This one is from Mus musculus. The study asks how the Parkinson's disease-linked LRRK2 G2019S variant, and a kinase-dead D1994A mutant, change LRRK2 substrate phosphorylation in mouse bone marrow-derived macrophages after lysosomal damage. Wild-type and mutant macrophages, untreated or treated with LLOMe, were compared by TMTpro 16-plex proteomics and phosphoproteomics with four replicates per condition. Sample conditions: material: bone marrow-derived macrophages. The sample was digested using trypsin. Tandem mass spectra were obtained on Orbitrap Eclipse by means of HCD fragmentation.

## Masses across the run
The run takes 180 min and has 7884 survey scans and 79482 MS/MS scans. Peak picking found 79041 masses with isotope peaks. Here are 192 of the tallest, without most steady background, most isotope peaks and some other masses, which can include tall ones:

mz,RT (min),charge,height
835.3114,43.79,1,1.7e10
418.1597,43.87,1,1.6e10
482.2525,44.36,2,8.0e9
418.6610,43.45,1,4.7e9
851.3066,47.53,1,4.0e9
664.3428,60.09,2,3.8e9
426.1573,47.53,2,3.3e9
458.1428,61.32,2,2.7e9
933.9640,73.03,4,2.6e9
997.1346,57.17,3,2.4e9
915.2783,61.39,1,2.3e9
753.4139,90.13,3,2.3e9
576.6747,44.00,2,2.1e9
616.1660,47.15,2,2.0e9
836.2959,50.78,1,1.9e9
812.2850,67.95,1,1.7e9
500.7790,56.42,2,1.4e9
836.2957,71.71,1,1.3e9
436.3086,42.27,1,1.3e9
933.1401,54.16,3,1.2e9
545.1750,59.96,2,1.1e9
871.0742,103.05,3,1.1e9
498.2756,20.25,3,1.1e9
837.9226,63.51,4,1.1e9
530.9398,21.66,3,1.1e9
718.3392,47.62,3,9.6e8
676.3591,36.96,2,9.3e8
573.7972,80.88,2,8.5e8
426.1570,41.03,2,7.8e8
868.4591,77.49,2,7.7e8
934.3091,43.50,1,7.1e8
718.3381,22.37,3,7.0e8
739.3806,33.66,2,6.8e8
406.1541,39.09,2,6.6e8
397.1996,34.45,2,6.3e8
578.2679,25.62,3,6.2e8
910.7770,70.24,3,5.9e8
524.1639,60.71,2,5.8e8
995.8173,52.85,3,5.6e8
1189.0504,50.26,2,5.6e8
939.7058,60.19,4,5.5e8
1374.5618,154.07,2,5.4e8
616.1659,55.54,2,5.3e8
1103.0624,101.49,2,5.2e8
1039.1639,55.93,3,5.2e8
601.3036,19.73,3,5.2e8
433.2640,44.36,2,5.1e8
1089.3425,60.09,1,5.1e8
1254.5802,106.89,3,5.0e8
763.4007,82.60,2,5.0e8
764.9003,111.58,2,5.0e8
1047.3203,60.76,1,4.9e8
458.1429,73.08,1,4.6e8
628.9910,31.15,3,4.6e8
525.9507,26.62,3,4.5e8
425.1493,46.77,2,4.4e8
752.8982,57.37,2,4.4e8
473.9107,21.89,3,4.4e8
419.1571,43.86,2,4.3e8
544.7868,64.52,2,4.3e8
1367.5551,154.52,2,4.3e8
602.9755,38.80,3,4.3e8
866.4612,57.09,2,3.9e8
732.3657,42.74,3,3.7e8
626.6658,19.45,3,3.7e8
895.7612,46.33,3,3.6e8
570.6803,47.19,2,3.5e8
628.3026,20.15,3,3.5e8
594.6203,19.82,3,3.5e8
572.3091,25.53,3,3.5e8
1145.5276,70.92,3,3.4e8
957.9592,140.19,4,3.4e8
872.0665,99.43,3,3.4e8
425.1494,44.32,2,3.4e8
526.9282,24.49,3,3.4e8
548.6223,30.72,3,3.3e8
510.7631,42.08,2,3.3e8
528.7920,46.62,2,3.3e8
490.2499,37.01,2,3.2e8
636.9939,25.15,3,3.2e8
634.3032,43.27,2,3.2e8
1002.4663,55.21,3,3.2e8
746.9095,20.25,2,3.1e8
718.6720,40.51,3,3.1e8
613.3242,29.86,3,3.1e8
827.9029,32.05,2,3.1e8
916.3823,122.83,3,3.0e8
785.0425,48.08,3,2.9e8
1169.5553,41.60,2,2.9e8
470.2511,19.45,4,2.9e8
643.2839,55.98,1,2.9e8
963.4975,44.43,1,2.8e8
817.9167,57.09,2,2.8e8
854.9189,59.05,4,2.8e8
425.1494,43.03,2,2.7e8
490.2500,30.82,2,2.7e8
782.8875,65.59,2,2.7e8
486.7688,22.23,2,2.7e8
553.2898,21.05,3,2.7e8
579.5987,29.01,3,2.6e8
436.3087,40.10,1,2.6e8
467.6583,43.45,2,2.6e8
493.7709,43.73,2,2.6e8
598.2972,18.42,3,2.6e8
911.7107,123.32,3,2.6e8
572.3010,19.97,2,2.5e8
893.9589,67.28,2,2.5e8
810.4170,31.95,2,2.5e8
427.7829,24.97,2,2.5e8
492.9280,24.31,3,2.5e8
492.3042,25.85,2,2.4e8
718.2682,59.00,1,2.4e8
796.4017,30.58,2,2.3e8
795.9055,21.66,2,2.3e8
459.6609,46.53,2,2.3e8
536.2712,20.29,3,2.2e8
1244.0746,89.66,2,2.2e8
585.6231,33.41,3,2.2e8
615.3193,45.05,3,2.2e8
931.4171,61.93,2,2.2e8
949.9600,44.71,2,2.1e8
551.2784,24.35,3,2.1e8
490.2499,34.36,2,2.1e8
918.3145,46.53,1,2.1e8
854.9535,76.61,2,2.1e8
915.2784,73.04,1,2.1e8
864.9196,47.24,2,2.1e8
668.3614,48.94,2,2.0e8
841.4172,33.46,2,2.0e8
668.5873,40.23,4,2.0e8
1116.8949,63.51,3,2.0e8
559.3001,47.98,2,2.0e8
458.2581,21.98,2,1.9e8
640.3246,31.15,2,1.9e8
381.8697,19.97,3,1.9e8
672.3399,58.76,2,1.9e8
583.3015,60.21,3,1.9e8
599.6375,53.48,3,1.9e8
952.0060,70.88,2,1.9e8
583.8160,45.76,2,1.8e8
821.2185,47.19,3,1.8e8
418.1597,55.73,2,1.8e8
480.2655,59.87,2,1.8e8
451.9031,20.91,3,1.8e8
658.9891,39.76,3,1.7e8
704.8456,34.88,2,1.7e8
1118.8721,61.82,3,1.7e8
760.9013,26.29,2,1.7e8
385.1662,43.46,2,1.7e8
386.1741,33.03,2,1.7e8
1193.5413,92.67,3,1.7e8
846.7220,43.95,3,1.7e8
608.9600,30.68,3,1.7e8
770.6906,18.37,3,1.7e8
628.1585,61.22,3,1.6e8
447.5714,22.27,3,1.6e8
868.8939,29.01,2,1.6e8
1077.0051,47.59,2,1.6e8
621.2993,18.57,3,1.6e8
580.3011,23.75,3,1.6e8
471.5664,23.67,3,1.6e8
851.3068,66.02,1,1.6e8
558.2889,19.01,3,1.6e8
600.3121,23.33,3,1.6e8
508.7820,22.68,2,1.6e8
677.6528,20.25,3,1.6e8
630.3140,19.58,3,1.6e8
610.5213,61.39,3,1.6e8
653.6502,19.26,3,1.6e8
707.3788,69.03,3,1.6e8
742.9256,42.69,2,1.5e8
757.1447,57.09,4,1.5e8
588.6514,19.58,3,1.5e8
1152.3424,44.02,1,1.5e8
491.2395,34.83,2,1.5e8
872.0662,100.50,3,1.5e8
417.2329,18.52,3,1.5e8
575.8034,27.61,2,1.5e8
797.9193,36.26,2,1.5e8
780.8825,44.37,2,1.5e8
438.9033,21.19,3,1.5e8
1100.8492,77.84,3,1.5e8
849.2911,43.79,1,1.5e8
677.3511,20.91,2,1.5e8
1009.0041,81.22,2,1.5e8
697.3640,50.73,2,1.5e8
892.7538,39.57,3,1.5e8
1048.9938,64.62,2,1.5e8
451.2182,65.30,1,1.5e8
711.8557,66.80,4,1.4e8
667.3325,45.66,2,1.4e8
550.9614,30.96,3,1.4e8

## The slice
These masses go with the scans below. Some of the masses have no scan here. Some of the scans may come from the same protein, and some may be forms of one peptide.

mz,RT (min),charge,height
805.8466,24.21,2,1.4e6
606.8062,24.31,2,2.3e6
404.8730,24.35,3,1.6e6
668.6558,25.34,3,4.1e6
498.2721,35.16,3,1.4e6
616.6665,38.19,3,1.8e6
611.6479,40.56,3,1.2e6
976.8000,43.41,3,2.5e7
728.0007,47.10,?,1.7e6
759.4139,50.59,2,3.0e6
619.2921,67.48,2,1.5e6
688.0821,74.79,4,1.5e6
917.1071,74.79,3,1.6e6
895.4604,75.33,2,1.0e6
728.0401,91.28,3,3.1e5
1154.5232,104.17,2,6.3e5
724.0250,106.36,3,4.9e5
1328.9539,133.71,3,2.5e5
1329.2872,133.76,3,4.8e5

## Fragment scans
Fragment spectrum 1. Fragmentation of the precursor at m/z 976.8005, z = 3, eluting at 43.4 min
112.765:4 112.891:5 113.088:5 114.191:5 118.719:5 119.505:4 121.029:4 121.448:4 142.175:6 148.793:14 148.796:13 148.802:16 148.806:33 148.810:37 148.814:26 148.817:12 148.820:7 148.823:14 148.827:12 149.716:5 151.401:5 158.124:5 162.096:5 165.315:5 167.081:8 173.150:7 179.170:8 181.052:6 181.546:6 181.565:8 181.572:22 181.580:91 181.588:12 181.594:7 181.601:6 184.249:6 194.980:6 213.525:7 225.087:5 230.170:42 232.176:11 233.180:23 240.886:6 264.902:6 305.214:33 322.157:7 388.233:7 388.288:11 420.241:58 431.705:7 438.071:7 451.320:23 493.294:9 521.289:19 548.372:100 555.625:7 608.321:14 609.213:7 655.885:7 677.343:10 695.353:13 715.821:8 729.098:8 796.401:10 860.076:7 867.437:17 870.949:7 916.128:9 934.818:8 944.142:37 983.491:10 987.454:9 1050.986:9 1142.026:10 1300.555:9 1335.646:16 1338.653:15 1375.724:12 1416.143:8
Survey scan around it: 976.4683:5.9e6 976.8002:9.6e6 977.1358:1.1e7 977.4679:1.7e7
Interpretation: [+304.2071]-DTSSTASC[+57.0215]GEGTTRQEQLS[+79.9663]PK[+304.2071], 98%
Labelled peaks:
y1+	451.320
y2+	548.372
b1+	420.241
b2+	521.289
b3+	608.321
b4+	695.353
b5+	796.401
b6+	867.437
b10+	1300.555
b4-H2O+	677.343
b19-H3PO4++	1142.026
a2+	493.294
precursor-H3PO4+++	944.142
cleaved tag	305.214

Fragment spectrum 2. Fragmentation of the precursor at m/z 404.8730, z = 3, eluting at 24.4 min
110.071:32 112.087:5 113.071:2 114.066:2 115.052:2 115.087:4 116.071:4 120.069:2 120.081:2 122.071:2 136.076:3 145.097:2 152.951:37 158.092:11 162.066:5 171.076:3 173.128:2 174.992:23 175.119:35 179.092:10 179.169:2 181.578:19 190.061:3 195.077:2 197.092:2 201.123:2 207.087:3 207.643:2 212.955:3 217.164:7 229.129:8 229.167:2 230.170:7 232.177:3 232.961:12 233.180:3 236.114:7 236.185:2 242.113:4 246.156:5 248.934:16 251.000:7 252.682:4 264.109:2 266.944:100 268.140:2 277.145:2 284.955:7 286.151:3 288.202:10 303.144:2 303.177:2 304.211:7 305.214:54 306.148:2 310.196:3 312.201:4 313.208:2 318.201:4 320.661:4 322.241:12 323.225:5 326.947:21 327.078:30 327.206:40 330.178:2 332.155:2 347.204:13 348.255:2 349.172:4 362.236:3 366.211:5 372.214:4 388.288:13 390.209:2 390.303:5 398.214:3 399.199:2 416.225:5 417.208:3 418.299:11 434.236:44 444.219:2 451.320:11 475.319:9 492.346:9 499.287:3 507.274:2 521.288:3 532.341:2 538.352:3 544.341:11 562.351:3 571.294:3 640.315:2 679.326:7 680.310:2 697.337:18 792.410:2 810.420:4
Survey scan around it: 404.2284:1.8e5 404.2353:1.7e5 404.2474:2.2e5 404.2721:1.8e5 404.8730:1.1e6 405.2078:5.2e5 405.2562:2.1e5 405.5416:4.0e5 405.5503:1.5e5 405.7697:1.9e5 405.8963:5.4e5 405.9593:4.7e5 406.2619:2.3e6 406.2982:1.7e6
Interpretation: [+304.2071]-LGS[+79.9663]HSTAR, 99%
Labelled peaks:
y1+	175.119
y2+	246.156
y3+	347.204
y4+	434.236
y5+	571.294
y5++	286.151
b1+	418.299
b2+	475.319
y1-NH3+	158.092
y2-NH3+	229.129
y3-NH3+	330.178
y4-H2O+	416.225
y4-NH3+	417.208
y5-H2O++	277.145
y6-H3PO4+	640.315
y6-H3PO4++	320.661
y7-H3PO4+	697.337
y7-H3PO4++	349.172
b3-H3PO4+	544.341
a1+	390.303
precursor-H3PO4+++	372.214
precursor-NH3+++	399.199
imm. H	110.071
imm. R-NH3	112.087
cleaved tag	305.214

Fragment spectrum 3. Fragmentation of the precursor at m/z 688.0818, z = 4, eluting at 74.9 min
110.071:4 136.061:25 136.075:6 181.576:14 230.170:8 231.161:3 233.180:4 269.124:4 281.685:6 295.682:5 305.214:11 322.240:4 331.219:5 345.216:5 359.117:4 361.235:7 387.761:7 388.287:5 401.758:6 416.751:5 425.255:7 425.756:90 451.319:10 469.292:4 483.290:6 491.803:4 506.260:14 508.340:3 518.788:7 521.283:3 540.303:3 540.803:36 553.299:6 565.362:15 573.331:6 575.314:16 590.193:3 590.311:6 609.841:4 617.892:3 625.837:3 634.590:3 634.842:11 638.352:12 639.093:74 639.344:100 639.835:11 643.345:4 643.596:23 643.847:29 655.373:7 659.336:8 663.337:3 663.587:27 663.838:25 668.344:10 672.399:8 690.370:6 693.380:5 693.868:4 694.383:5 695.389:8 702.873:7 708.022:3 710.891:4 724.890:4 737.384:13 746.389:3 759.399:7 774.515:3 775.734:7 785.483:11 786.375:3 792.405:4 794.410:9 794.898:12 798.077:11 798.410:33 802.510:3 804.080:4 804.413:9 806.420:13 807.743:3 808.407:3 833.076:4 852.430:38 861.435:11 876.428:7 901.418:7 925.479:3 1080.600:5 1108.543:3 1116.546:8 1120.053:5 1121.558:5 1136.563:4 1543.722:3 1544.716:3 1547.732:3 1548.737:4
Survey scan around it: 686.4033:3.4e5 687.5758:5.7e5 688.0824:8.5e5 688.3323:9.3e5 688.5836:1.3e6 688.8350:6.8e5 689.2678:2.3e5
Interpretation: [+304.2071]-REVLYDS[+79.9663]EGLS[+79.9663]ADERGGK[+304.2071], 99%
Labelled peaks:
y1+	451.319
y2+	508.340
y3+	565.362
y4++	361.235
y5++	425.756
y7++	518.788
b1++	231.161
b2++	295.682
b3++	345.216
b4+	802.510
b4++	401.758
b5++	483.290
b6+	1080.600
b6++	540.803
y5-H2O++	416.751
y8-H3PO4++	553.299
y9-H3PO4++	609.841
y10-H3PO4++	638.352
y11-H3PO4++	702.873
y12-H3PO4++	786.375
b2-NH3+	573.331
b3-NH3+	672.399
b4-NH3+	785.483
b7-H3PO4++	575.314
b8-H3PO4++	639.835
b9-H3PO4++	668.344
b10-H3PO4++	724.890
b13-H3PO4++	901.418
a4+	774.515
precursor-H3PO4++++	663.587
imm. Y	136.075
cleaved tag	305.214
precursor-H3PO4++++ isotope	663.838

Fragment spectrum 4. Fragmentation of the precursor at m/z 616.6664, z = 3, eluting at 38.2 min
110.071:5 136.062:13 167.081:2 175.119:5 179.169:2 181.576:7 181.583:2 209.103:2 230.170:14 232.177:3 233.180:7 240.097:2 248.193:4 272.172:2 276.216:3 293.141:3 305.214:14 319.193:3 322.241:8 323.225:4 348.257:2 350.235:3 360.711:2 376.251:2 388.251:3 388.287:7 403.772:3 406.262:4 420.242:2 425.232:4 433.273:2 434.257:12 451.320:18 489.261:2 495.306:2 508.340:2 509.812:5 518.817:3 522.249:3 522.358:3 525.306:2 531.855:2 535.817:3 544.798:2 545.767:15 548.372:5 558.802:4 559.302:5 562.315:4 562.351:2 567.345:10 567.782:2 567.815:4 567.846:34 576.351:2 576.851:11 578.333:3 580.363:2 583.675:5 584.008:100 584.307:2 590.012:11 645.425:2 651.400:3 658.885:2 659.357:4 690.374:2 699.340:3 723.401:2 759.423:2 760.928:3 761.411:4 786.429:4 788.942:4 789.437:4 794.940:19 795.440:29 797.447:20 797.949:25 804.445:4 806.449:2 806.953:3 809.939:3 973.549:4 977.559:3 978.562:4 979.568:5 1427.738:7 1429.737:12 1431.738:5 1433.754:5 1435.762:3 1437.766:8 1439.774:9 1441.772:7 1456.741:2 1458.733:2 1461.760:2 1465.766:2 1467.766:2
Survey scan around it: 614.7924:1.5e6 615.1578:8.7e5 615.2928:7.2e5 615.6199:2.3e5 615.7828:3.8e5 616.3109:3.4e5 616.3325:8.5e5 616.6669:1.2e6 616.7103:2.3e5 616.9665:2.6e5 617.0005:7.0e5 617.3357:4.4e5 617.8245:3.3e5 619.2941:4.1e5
Interpretation: [+304.2071]-EQQALS[+79.9663]REAK[+304.2071], 99%
Labelled peaks:
y1+	451.320
y2+	522.358
y3+	651.400
b1+	434.257
b2+	562.315
b3+	690.374
b4+	761.411
b9++	699.340
y6-H3PO4++	495.306
y9-H3PO4++	658.885
a1+	406.262
precursor-H3PO4+++	584.008
cleaved tag	305.214

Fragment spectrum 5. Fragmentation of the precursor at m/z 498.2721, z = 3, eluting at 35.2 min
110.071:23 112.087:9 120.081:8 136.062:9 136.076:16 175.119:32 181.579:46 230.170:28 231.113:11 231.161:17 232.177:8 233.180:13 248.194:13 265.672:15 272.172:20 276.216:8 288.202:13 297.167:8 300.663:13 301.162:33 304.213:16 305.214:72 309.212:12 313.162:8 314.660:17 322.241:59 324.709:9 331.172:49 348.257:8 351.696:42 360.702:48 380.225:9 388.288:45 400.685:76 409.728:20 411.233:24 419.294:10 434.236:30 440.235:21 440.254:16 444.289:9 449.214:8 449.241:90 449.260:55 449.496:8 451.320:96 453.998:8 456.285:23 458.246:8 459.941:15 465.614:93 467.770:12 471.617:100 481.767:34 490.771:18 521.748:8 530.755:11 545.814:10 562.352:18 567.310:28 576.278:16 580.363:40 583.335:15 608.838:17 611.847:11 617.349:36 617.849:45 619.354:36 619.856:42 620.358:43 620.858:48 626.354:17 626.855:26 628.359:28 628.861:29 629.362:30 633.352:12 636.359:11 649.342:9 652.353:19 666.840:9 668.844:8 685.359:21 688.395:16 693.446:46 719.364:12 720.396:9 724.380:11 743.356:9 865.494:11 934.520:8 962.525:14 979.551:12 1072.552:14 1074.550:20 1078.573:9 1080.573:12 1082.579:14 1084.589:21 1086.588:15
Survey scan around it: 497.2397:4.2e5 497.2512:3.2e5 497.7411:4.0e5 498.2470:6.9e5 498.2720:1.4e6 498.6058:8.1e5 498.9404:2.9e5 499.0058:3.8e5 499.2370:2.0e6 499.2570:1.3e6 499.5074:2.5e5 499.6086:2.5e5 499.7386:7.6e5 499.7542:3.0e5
Interpretation: [+304.2071]-RS[+79.9663]GDLEK[+304.2071], 99%
Labelled peaks:
y1+	451.320
y2+	580.363
y3+	693.446
y5+	865.494
b1++	231.161
b2++	314.660
b4++	400.685
b6++	521.748
y2-H2O+	562.352
y6-H3PO4+	934.520
b2-H3PO4++	265.672
b4-H3PO4++	351.696
precursor-H3PO4+++	465.614
imm. R-NH3	112.087
cleaved tag	305.214

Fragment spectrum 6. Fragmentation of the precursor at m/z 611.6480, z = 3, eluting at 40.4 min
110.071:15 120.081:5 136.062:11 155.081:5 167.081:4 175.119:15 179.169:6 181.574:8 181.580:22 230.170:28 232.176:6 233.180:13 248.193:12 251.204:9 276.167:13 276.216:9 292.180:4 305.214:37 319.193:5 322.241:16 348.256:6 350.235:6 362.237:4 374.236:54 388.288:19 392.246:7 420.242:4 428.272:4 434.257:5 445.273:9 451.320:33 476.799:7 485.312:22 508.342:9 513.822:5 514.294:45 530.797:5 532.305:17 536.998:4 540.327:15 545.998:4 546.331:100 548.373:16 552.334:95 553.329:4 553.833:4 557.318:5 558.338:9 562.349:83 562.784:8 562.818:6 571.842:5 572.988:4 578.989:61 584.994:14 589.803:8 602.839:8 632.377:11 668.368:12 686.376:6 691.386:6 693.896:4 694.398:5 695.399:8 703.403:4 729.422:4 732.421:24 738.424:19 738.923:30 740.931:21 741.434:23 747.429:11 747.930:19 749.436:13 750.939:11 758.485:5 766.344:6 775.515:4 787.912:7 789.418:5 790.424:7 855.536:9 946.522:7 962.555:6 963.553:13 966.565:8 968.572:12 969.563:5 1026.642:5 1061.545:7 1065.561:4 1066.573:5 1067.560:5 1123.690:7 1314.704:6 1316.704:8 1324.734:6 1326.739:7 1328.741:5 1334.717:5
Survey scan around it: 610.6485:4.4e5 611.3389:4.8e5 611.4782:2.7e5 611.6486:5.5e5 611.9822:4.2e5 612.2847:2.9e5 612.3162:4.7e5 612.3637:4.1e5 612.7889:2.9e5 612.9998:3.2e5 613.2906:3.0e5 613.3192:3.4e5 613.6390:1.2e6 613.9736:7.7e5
Interpretation: [+304.2071]-S[+79.9663]AS[+79.9663]PGPPPARK[+304.2071], 99%
Labelled peaks:
y1+	451.320
y4+	775.515
y6++	485.312
y7+	1026.642
y7++	513.822
y8+	1123.690
y8++	562.349
y4-NH3+	758.485
y5-NH3+	855.536
y5-NH3++	428.272
y6-NH3++	476.799
y8-NH3++	553.833
y10-H3PO4++	632.377
b2-H3PO4+	445.273
b5-H3PO4+	766.344
precursor-H3PO4+++	578.989
cleaved tag	305.214

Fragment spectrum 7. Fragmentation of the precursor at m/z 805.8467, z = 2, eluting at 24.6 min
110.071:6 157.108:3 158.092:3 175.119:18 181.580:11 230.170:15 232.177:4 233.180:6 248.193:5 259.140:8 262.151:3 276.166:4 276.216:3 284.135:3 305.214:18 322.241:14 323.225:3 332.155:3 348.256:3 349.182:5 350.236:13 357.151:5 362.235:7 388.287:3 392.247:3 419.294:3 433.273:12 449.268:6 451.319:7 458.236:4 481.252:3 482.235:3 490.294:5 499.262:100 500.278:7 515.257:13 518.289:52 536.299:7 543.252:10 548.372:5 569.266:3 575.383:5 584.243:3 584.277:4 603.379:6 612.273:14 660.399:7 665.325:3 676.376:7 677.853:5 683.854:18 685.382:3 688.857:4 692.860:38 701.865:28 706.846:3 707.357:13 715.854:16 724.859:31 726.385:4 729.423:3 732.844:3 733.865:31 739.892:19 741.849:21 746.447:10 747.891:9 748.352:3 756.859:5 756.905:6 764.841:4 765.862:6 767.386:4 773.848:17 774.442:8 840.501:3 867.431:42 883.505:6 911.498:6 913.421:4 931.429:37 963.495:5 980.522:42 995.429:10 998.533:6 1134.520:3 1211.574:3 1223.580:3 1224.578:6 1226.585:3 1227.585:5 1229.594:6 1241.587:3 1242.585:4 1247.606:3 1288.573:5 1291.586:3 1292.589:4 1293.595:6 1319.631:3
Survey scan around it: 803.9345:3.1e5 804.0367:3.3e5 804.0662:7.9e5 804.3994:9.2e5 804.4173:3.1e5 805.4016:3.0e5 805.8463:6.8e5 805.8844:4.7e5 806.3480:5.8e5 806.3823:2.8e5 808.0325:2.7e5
Interpretation: [+304.2071]-GSS[+79.9663]PPSAM[+15.9949]M[+15.9949]SSR, 75%; else [+304.2071]-GSSPPS[+79.9663]AM[+15.9949]M[+15.9949]SSR, 10%
Labelled peaks (best match):
y1+	175.119
y2+	262.151
y3+	349.182
y9+	995.429
b1+	362.235
b2+	449.268
y1-H2O+	157.108
y1-NH3+	158.092
y3-NH3+	332.155
y9-CH4SO+	931.429
b3-H3PO4+	518.289
precursor-H3PO4++	756.859
precursor-CH4SO++	773.848
cleaved tag	305.214

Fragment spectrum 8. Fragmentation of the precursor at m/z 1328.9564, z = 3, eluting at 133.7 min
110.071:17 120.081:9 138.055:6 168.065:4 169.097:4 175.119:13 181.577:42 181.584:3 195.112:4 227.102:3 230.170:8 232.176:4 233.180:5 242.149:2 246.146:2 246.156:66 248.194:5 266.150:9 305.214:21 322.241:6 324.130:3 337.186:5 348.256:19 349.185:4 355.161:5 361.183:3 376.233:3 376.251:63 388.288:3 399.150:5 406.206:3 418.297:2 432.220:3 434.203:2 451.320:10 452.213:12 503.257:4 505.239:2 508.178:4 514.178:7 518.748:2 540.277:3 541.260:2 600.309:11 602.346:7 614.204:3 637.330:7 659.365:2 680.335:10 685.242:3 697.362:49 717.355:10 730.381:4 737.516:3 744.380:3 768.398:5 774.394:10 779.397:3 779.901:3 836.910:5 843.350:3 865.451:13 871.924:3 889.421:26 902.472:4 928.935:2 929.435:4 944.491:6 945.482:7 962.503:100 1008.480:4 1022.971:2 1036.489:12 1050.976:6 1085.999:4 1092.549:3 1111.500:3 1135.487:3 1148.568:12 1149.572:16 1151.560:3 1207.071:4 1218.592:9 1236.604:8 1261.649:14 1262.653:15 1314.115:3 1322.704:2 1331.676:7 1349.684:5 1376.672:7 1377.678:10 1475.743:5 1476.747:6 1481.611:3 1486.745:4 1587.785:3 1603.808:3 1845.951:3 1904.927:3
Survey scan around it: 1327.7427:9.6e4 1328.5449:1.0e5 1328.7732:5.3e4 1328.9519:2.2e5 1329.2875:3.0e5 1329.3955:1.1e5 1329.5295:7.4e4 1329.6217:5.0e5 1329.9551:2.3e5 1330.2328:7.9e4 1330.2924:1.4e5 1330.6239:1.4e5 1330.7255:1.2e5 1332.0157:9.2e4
Interpretation: [+304.2071]-APEGDDFLSLHADS[+79.9663]DGEGALQVDLGEPPAPPAADAR, 99%
Labelled peaks:
y1+	175.119
y2+	246.156
y3+	361.183
y4+	432.220
y5+	503.257
y6+	600.309
y7+	697.362
y7++	349.185
y8+	768.398
y9+	865.451
y10+	962.503
y12+	1148.568
y13+	1261.649
y14+	1376.672
y15+	1475.743
y16+	1603.808
b1+	376.251
b3+	602.346
b4+	659.365
b5+	774.394
b6+	889.421
b7+	1036.489
b8+	1149.572
b9+	1236.604
b10+	1349.684
b11+	1486.745
b12++	779.397
b13++	836.910
y7-NH3+	680.335
y10-H2O+	944.491
y10-NH3+	945.482
b9-H2O+	1218.592
b10-H2O+	1331.676
b15-H3PO4++	928.935
b19-H3PO4++	1085.999
a1+	348.256
int. PA	169.097
int. PP	195.112
int. PE	227.102
int. LQ	242.149
int. PPA	266.150
int. HAD	324.130
int. APPA	337.186
int. PAAD	355.161
int. PEGD	399.150
int. PPAAD	452.213
int. PEGDD	514.178
imm. H	110.071
imm. F	120.081
cleaved tag	305.214
b12++ isotope	779.901
b15-H3PO4++ isotope	929.435
y13+ isotope	1262.653
y14+ isotope	1377.678
y15+ isotope	1476.747

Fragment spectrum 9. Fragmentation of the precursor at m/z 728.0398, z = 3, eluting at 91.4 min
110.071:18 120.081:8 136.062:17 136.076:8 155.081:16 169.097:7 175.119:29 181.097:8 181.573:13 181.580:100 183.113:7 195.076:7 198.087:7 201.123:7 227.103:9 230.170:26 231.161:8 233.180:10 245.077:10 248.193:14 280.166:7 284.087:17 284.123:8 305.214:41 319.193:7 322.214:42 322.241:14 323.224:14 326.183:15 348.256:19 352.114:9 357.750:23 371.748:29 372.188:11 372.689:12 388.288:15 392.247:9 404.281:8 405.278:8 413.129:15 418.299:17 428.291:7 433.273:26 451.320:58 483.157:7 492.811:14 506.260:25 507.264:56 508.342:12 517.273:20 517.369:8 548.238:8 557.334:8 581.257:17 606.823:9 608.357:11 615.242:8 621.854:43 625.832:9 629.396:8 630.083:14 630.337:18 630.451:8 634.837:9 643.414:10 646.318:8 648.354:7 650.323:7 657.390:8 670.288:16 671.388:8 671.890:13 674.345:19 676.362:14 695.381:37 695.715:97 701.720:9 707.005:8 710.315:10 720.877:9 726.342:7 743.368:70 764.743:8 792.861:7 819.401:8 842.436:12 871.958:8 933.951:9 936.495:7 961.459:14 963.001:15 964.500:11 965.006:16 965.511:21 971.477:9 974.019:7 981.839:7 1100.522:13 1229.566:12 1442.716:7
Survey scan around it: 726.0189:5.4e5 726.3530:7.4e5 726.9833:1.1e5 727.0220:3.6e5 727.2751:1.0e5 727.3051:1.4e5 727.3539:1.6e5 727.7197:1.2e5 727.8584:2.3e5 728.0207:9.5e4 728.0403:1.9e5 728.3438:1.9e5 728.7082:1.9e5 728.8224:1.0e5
Interpretation: [+304.2071]-RLS[+79.9663]VLEEEVPESSPAR, 99%
Labelled peaks:
y1+	175.119
y5+	517.273
y6+	646.318
y7+	743.368
y7++	372.188
y8+	842.436
y9+	971.477
y10+	1100.522
y11+	1229.566
b1++	231.161
y3-NH3+	326.183
y7-NH3+	726.342
b3-H3PO4++	322.214
b4-H3PO4++	371.748
b5-H3PO4++	428.291
b6-H3PO4++	492.811
b7-H3PO4++	557.334
b8-H3PO4++	621.854
b9-H3PO4++	671.388
precursor-H3PO4+++	695.381
cleaved tag	305.214
b9-H3PO4++ isotope	671.890

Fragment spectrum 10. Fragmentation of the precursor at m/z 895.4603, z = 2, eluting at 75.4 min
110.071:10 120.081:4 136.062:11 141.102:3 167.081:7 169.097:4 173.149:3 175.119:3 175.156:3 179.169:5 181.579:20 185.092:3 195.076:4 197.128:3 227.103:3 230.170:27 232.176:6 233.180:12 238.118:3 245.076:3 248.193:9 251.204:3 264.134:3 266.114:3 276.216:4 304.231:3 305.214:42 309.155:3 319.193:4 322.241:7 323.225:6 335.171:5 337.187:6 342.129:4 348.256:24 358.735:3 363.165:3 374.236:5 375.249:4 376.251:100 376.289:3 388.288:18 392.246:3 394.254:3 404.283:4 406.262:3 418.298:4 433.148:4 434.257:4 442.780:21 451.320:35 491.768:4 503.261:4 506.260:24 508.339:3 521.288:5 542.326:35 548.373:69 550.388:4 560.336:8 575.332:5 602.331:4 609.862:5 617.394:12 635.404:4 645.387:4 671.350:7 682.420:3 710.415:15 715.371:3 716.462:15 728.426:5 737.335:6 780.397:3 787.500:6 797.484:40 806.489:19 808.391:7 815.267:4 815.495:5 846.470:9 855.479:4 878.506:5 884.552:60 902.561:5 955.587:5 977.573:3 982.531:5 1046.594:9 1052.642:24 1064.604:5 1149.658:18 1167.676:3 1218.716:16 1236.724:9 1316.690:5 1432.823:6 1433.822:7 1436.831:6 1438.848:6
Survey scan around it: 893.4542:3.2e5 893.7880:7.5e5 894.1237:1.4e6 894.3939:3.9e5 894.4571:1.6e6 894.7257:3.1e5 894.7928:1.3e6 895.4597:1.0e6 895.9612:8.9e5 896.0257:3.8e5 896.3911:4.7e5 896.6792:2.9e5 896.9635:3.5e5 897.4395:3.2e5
Interpretation: [+304.2071]-APS[+79.9663]PAPAVS[+79.9663]PK[+304.2071], 99%
Labelled peaks:
y1+	451.320
y2+	548.373
y3+	715.371
y6+	982.531
y6++	491.768
b1+	376.251
b5+	808.391
y3-H3PO4+	617.394
y4-H3PO4+	716.462
y5-H3PO4+	787.500
y5-H3PO4++	394.254
y6-H3PO4+	884.552
y6-H3PO4++	442.780
y7-H3PO4+	955.587
y8-H3PO4+	1052.642
y10-H3PO4+	1316.690
b3-H3PO4+	542.326
b5-H3PO4+	710.415
b7-H3PO4+	878.506
b8-H3PO4+	977.573
a1+	348.256
a5+	780.397
precursor-H3PO4++	846.470
int. PA-CO	141.102
int. PA	169.097
int. PAPA	337.187
int. PS[+79.9663]PA	433.148
cleaved tag	305.214

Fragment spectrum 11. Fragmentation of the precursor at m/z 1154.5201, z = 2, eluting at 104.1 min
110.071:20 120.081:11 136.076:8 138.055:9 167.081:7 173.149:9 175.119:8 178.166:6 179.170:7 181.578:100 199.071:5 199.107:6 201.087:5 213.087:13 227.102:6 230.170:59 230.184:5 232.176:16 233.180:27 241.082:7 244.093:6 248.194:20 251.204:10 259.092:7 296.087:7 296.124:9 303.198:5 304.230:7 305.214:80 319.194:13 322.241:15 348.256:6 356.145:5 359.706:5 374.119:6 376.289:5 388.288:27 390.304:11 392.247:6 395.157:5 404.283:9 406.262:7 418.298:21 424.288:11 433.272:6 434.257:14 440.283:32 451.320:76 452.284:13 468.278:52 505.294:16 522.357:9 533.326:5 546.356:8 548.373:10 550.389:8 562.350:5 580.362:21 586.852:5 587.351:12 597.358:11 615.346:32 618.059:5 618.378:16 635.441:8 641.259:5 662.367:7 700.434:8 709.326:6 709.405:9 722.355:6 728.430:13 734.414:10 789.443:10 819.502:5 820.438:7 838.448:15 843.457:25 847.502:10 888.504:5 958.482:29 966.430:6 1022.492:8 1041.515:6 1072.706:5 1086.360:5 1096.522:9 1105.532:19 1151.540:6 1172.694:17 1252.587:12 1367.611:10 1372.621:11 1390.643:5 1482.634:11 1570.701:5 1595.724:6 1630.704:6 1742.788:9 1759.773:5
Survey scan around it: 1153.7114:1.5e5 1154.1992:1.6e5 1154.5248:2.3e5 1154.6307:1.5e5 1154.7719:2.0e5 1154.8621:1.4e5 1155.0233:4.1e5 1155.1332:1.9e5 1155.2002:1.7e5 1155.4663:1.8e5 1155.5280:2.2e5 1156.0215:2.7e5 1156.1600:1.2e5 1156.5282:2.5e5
Interpretation: [+304.2071]-YFIDDTES[+79.9663]DEEEK[+304.2071], 90%; else [+304.2071]-YFIDDT[+79.9663]ESDEEEK[+304.2071], 10%
Labelled peaks (best match):
y1+	451.320
y2+	580.362
y3+	709.405
y4+	838.448
b1+	468.278
b2+	615.346
b3+	728.430
b4+	843.457
b5+	958.482
y2-H2O+	562.350
y4-H2O+	820.438
y6-H3PO4+	1022.492
y7-H3PO4+	1151.540
y8-H3PO4+	1252.587
y9-H3PO4+	1367.611
y10-H3PO4+	1482.634
y11-H3PO4+	1595.724
y12-H3PO4+	1742.788
b6-H2O+	1041.515
b9-H3PO4+	1372.621
b11-H3PO4+	1630.704
a1+	440.283
a2+	587.351
a3+	700.434
precursor-H3PO4++	1105.532
int. DEE	374.119
imm. F	120.081
imm. Y	136.076
cleaved tag	305.214

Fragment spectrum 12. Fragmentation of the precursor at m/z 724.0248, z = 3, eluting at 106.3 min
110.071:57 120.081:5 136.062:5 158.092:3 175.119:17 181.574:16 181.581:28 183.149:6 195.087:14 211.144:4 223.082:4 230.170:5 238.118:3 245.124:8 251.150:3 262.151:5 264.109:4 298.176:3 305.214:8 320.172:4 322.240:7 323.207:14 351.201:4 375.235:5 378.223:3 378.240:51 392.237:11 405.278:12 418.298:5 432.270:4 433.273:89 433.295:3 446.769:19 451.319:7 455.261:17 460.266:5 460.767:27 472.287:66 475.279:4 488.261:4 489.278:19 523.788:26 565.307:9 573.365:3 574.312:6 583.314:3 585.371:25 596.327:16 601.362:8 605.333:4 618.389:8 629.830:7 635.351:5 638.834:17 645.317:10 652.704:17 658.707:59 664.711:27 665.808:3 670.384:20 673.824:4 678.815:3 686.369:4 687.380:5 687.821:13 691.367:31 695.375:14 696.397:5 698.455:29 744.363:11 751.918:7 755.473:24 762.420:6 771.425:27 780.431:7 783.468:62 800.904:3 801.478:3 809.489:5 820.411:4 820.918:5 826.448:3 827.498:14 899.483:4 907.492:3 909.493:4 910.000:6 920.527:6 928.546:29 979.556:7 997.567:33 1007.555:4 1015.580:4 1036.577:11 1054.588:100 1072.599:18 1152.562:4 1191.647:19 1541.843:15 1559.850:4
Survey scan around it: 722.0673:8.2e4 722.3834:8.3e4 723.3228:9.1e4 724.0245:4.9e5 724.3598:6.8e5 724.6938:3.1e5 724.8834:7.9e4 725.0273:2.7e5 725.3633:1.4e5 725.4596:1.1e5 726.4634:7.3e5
Interpretation: [+304.2071]-QPAS[+79.9663]LHGS[+79.9663]TELLPLSR, 95%
Labelled peaks:
y1+	175.119
y2+	262.151
y3+	375.235
y4+	472.287
y5+	585.371
y6+	698.455
y7+	827.498
y8+	928.546
y10+	1152.562
y11++	645.317
b1+	433.273
b3+	601.362
y1-NH3+	158.092
y2-NH3+	245.124
y4-NH3+	455.261
y7-H2O+	809.489
y9-H3PO4+	997.567
y10-H3PO4+	1054.588
y11-H3PO4+	1191.647
y11-H3PO4++	596.327
y15-H3PO4++	820.411
b4-H3PO4+	670.384
b5-H3PO4+	783.468
b6-H3PO4+	920.527
b6-H3PO4++	460.767
b7-H3PO4++	489.278
b10-H3PO4++	687.821
b11-H3PO4++	744.363
b12-H3PO4++	800.904
a1+	405.278
a3+	573.365
precursor-H3PO4+++	691.367
int. LP-CO	183.149
int. HG	195.087
int. LP	211.144
int. LH	251.150
int. PLS	298.176
imm. H	110.071
cleaved tag	305.214
y15-H3PO4++ isotope	820.918

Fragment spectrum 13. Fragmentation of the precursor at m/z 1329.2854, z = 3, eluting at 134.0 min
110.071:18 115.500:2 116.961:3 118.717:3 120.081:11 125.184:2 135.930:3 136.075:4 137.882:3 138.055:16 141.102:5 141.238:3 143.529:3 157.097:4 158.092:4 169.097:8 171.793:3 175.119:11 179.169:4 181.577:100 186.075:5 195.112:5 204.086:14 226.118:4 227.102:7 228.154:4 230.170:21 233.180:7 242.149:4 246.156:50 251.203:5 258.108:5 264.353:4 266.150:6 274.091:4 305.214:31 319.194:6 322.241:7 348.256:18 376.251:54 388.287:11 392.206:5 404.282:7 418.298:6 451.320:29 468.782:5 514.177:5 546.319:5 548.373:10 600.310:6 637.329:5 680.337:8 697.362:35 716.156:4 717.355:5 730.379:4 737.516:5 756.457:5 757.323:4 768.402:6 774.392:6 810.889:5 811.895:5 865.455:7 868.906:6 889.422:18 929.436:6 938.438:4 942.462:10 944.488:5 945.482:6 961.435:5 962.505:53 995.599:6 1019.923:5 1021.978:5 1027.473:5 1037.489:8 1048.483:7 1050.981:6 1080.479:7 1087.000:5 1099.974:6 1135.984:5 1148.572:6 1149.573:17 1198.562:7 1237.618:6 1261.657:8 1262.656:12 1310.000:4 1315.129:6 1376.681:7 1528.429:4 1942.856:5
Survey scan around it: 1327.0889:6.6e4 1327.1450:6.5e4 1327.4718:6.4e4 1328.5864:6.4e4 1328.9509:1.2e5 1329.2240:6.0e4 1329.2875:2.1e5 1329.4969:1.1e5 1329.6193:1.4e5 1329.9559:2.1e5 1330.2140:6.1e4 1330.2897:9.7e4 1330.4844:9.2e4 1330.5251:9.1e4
Interpretation: [+304.2071]-APEGDDFLSLHADS[+79.9663]DGEGALQVDLGEPPAPPAADAR with an M+1 precursor, 55%; else [+304.2071]-APEGDDFLS[+79.9663]LHADSDGEGALQVDLGEPPAPPAADAR with an M+1 precursor, 35%
Labelled peaks (best match):
y1+	175.119
y2+	246.156
y6+	600.310
y7+	697.362
y8+	768.402
y9+	865.455
y10+	962.505
y12+	1148.572
y13+	1261.657
y14+	1376.681
b1+	376.251
b5+	774.392
b6+	889.422
b8+	1149.573
y1-NH3+	158.092
y7-NH3+	680.337
y10-H2O+	944.488
y10-NH3+	945.482
a1+	348.256
int. GAL	242.149
int. EGA	258.108
int. PPA	266.150
int. PEGDD	514.177
imm. H	110.071
imm. F	120.081
cleaved tag	305.214
y13+ isotope	1262.656

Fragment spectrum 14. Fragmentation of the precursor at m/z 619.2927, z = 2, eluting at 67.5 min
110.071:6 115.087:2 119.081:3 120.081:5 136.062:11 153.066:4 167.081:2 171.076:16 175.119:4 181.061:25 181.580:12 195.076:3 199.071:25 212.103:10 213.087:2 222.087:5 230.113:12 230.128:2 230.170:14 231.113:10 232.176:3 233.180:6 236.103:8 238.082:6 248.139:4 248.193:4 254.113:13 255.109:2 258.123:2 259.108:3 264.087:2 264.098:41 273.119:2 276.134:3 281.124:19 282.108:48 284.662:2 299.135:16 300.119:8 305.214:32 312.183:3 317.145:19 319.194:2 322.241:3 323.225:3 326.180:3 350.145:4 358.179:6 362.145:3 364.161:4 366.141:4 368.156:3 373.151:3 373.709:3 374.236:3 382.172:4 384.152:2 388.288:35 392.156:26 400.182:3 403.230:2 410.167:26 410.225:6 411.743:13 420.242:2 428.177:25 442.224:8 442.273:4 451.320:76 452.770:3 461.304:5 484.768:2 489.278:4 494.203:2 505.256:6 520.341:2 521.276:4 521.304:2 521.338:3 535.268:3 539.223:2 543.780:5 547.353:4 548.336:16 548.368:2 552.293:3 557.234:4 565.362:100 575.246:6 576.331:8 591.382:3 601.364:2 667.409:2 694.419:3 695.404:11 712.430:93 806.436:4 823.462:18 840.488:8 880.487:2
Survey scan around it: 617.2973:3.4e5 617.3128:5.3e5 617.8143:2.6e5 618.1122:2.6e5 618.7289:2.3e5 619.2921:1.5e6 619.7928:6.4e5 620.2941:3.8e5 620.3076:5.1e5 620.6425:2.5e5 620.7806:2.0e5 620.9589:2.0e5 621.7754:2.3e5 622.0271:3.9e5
Interpretation: [+42.0106]-S[+79.9663]STQFNK[+304.2071], 50%; else [+42.0106]-SS[+79.9663]TQFNK[+304.2071], 40%; else [+42.0106]-SST[+79.9663]QFNK[+304.2071], 10%
Labelled peaks (best match):
y1+	451.320
y2+	565.362
y3+	712.430
y4+	840.488
y2-H2O+	547.353
y2-NH3+	548.336
y3-H2O+	694.419
y3-NH3+	695.404
y4-NH3+	823.462
b2-H3PO4+	199.071
b3-H3PO4+	300.119
b4-H3PO4+	428.177
b5-H3PO4+	575.246
int. STQ-H2O	299.135
int. STQ	317.145
imm. F	120.081
cleaved tag	305.214

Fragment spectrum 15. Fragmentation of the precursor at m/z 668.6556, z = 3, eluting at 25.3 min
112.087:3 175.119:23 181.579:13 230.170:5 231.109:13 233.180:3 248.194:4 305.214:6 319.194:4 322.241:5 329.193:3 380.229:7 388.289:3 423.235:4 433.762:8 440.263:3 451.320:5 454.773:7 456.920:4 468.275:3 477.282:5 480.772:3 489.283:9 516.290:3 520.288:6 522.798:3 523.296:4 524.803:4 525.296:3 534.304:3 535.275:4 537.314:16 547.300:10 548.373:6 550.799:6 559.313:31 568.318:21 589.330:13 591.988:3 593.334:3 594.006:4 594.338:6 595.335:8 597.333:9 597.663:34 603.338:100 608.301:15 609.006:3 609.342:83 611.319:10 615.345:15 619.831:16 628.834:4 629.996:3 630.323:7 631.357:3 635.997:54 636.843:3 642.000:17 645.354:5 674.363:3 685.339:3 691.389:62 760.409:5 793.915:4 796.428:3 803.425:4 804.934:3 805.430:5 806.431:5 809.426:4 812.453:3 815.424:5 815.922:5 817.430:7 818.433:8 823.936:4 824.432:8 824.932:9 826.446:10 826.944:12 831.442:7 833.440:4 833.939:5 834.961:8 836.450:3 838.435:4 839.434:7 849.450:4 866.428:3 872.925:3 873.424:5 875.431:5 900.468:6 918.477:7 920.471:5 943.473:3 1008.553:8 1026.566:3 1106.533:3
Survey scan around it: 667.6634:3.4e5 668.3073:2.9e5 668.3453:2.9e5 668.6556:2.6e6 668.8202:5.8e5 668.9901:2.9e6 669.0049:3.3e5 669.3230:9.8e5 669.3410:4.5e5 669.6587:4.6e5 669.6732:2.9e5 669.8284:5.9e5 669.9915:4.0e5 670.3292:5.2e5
Interpretation: [+304.2071]-YRQRS[+79.9663]AS[+79.9663]PGPPPAR, 99%
Labelled peaks:
y1+	175.119
y4+	440.263
y5+	537.314
y6+	594.338
y7+	691.389
b1+	468.275
b4++	454.773
y4-NH3+	423.235
y5-NH3+	520.288
y7-NH3+	674.363
y8-H3PO4+	760.409
y9-H3PO4+	831.442
b5-H3PO4++	489.283
b6-H3PO4++	524.803
b7-H3PO4++	608.301
b9-H3PO4++	685.339
b13-H3PO4++	866.428
precursor-H3PO4+++	635.997
imm. R-NH3	112.087
cleaved tag	305.214

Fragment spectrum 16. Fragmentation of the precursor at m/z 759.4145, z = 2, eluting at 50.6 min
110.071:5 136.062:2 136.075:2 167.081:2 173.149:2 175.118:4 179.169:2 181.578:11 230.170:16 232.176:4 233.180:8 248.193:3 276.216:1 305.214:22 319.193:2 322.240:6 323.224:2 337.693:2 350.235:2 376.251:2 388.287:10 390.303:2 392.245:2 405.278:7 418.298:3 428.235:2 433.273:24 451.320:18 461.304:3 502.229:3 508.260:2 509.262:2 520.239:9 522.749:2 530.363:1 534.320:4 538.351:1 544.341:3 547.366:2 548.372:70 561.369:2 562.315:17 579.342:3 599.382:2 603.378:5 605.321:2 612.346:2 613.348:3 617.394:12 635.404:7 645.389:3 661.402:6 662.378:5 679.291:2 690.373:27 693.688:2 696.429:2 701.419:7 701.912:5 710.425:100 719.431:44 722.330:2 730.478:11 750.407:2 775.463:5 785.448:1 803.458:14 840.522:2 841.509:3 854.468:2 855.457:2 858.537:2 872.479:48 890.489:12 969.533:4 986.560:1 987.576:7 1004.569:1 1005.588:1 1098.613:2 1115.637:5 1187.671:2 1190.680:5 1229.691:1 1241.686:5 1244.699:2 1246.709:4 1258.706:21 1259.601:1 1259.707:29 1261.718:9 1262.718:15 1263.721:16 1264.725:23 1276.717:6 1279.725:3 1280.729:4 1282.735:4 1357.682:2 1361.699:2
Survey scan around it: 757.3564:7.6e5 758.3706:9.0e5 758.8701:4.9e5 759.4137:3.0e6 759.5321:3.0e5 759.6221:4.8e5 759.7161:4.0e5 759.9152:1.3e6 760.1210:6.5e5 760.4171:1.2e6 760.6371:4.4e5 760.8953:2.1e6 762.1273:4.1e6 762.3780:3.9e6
Interpretation: [+304.2071]-QEQLS[+79.9663]PK[+304.2071], 90%
Labelled peaks:
y1+	451.320
y2+	548.372
b1+	433.273
b2+	562.315
b3+	690.373
b4+	803.458
y2-H2O+	530.363
y3-H3PO4+	617.394
y4-H3PO4+	730.478
y5-H3PO4+	858.537
y6-H3PO4+	987.576
b4-H2O+	785.448
b5-H3PO4+	872.479
b6-H3PO4+	969.533
a1+	405.278
a2+	534.320
a3+	662.378
a4+	775.463
precursor-H3PO4++	710.425
precursor-H2O++	750.407
cleaved tag	305.214

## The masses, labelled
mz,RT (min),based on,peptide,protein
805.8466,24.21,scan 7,[+304.2071]-GSS[+79.9663]PPSAM[+15.9949]M[+15.9949]SSR (site uncertain),Ncoa3
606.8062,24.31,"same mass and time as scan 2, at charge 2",[+304.2071]-LGS[+79.9663]HSTAR,Scaf1
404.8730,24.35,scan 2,[+304.2071]-LGS[+79.9663]HSTAR,Scaf1
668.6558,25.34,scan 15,[+304.2071]-YRQRS[+79.9663]AS[+79.9663]PGPPPAR,Scaf1
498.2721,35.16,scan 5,[+304.2071]-RS[+79.9663]GDLEK[+304.2071],Scaf1
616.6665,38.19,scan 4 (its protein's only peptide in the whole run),[+304.2071]-EQQALS[+79.9663]REAK[+304.2071],Colgalt1 (rests on one peptide)
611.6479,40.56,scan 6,[+304.2071]-S[+79.9663]AS[+79.9663]PGPPPARK[+304.2071],Scaf1
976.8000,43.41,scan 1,[+304.2071]-DTSSTASC[+57.0215]GEGTTRQEQLS[+79.9663]PK[+304.2071],Ncoa3
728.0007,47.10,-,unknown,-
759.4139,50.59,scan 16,[+304.2071]-QEQLS[+79.9663]PK[+304.2071],Ncoa3
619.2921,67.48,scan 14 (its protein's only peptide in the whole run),[+42.0106]-S[+79.9663]STQFNK[+304.2071] (site uncertain),Cnn2 (rests on one peptide)
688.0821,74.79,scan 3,[+304.2071]-REVLYDS[+79.9663]EGLS[+79.9663]ADERGGK[+304.2071],Scaf1
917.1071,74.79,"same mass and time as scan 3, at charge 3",[+304.2071]-REVLYDS[+79.9663]EGLS[+79.9663]ADERGGK[+304.2071],Scaf1
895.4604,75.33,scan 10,[+304.2071]-APS[+79.9663]PAPAVS[+79.9663]PK[+304.2071],Scaf1
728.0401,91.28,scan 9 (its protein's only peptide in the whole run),[+304.2071]-RLS[+79.9663]VLEEEVPESSPAR,Capn15 (rests on one peptide)
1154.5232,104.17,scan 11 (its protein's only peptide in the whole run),[+304.2071]-YFIDDTES[+79.9663]DEEEK[+304.2071] (site uncertain),Mis18bp1 (rests on one peptide)
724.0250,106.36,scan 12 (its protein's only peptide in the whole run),[+304.2071]-QPAS[+79.9663]LHGS[+79.9663]TELLPLSR,Rabep2 (rests on one peptide)
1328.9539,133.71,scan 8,[+304.2071]-APEGDDFLSLHADS[+79.9663]DGEGALQVDLGEPPAPPAADAR,Scaf1
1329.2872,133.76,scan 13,[+304.2071]-APEGDDFLSLHADS[+79.9663]DGEGALQVDLGEPPAPPAADAR with an M+1 precursor (site uncertain),Scaf1

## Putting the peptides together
- Scans 1, 7 and 16: 3 peptides of Nuclear receptor coactivator 3 (Ncoa3, O09000). These scans cover residues 702-722 and 1302-1313 of its 1398 residues.
- Scans 2, 3, 5, 6, 8, 10, 13 and 15: 7 peptides of Splicing factor, arginine/serine-rich 19 (Scaf1, Q5U4C3). These scans cover residues 434-469, 487-501, 533-540, 617-623 and 674-702 of its 1256 residues.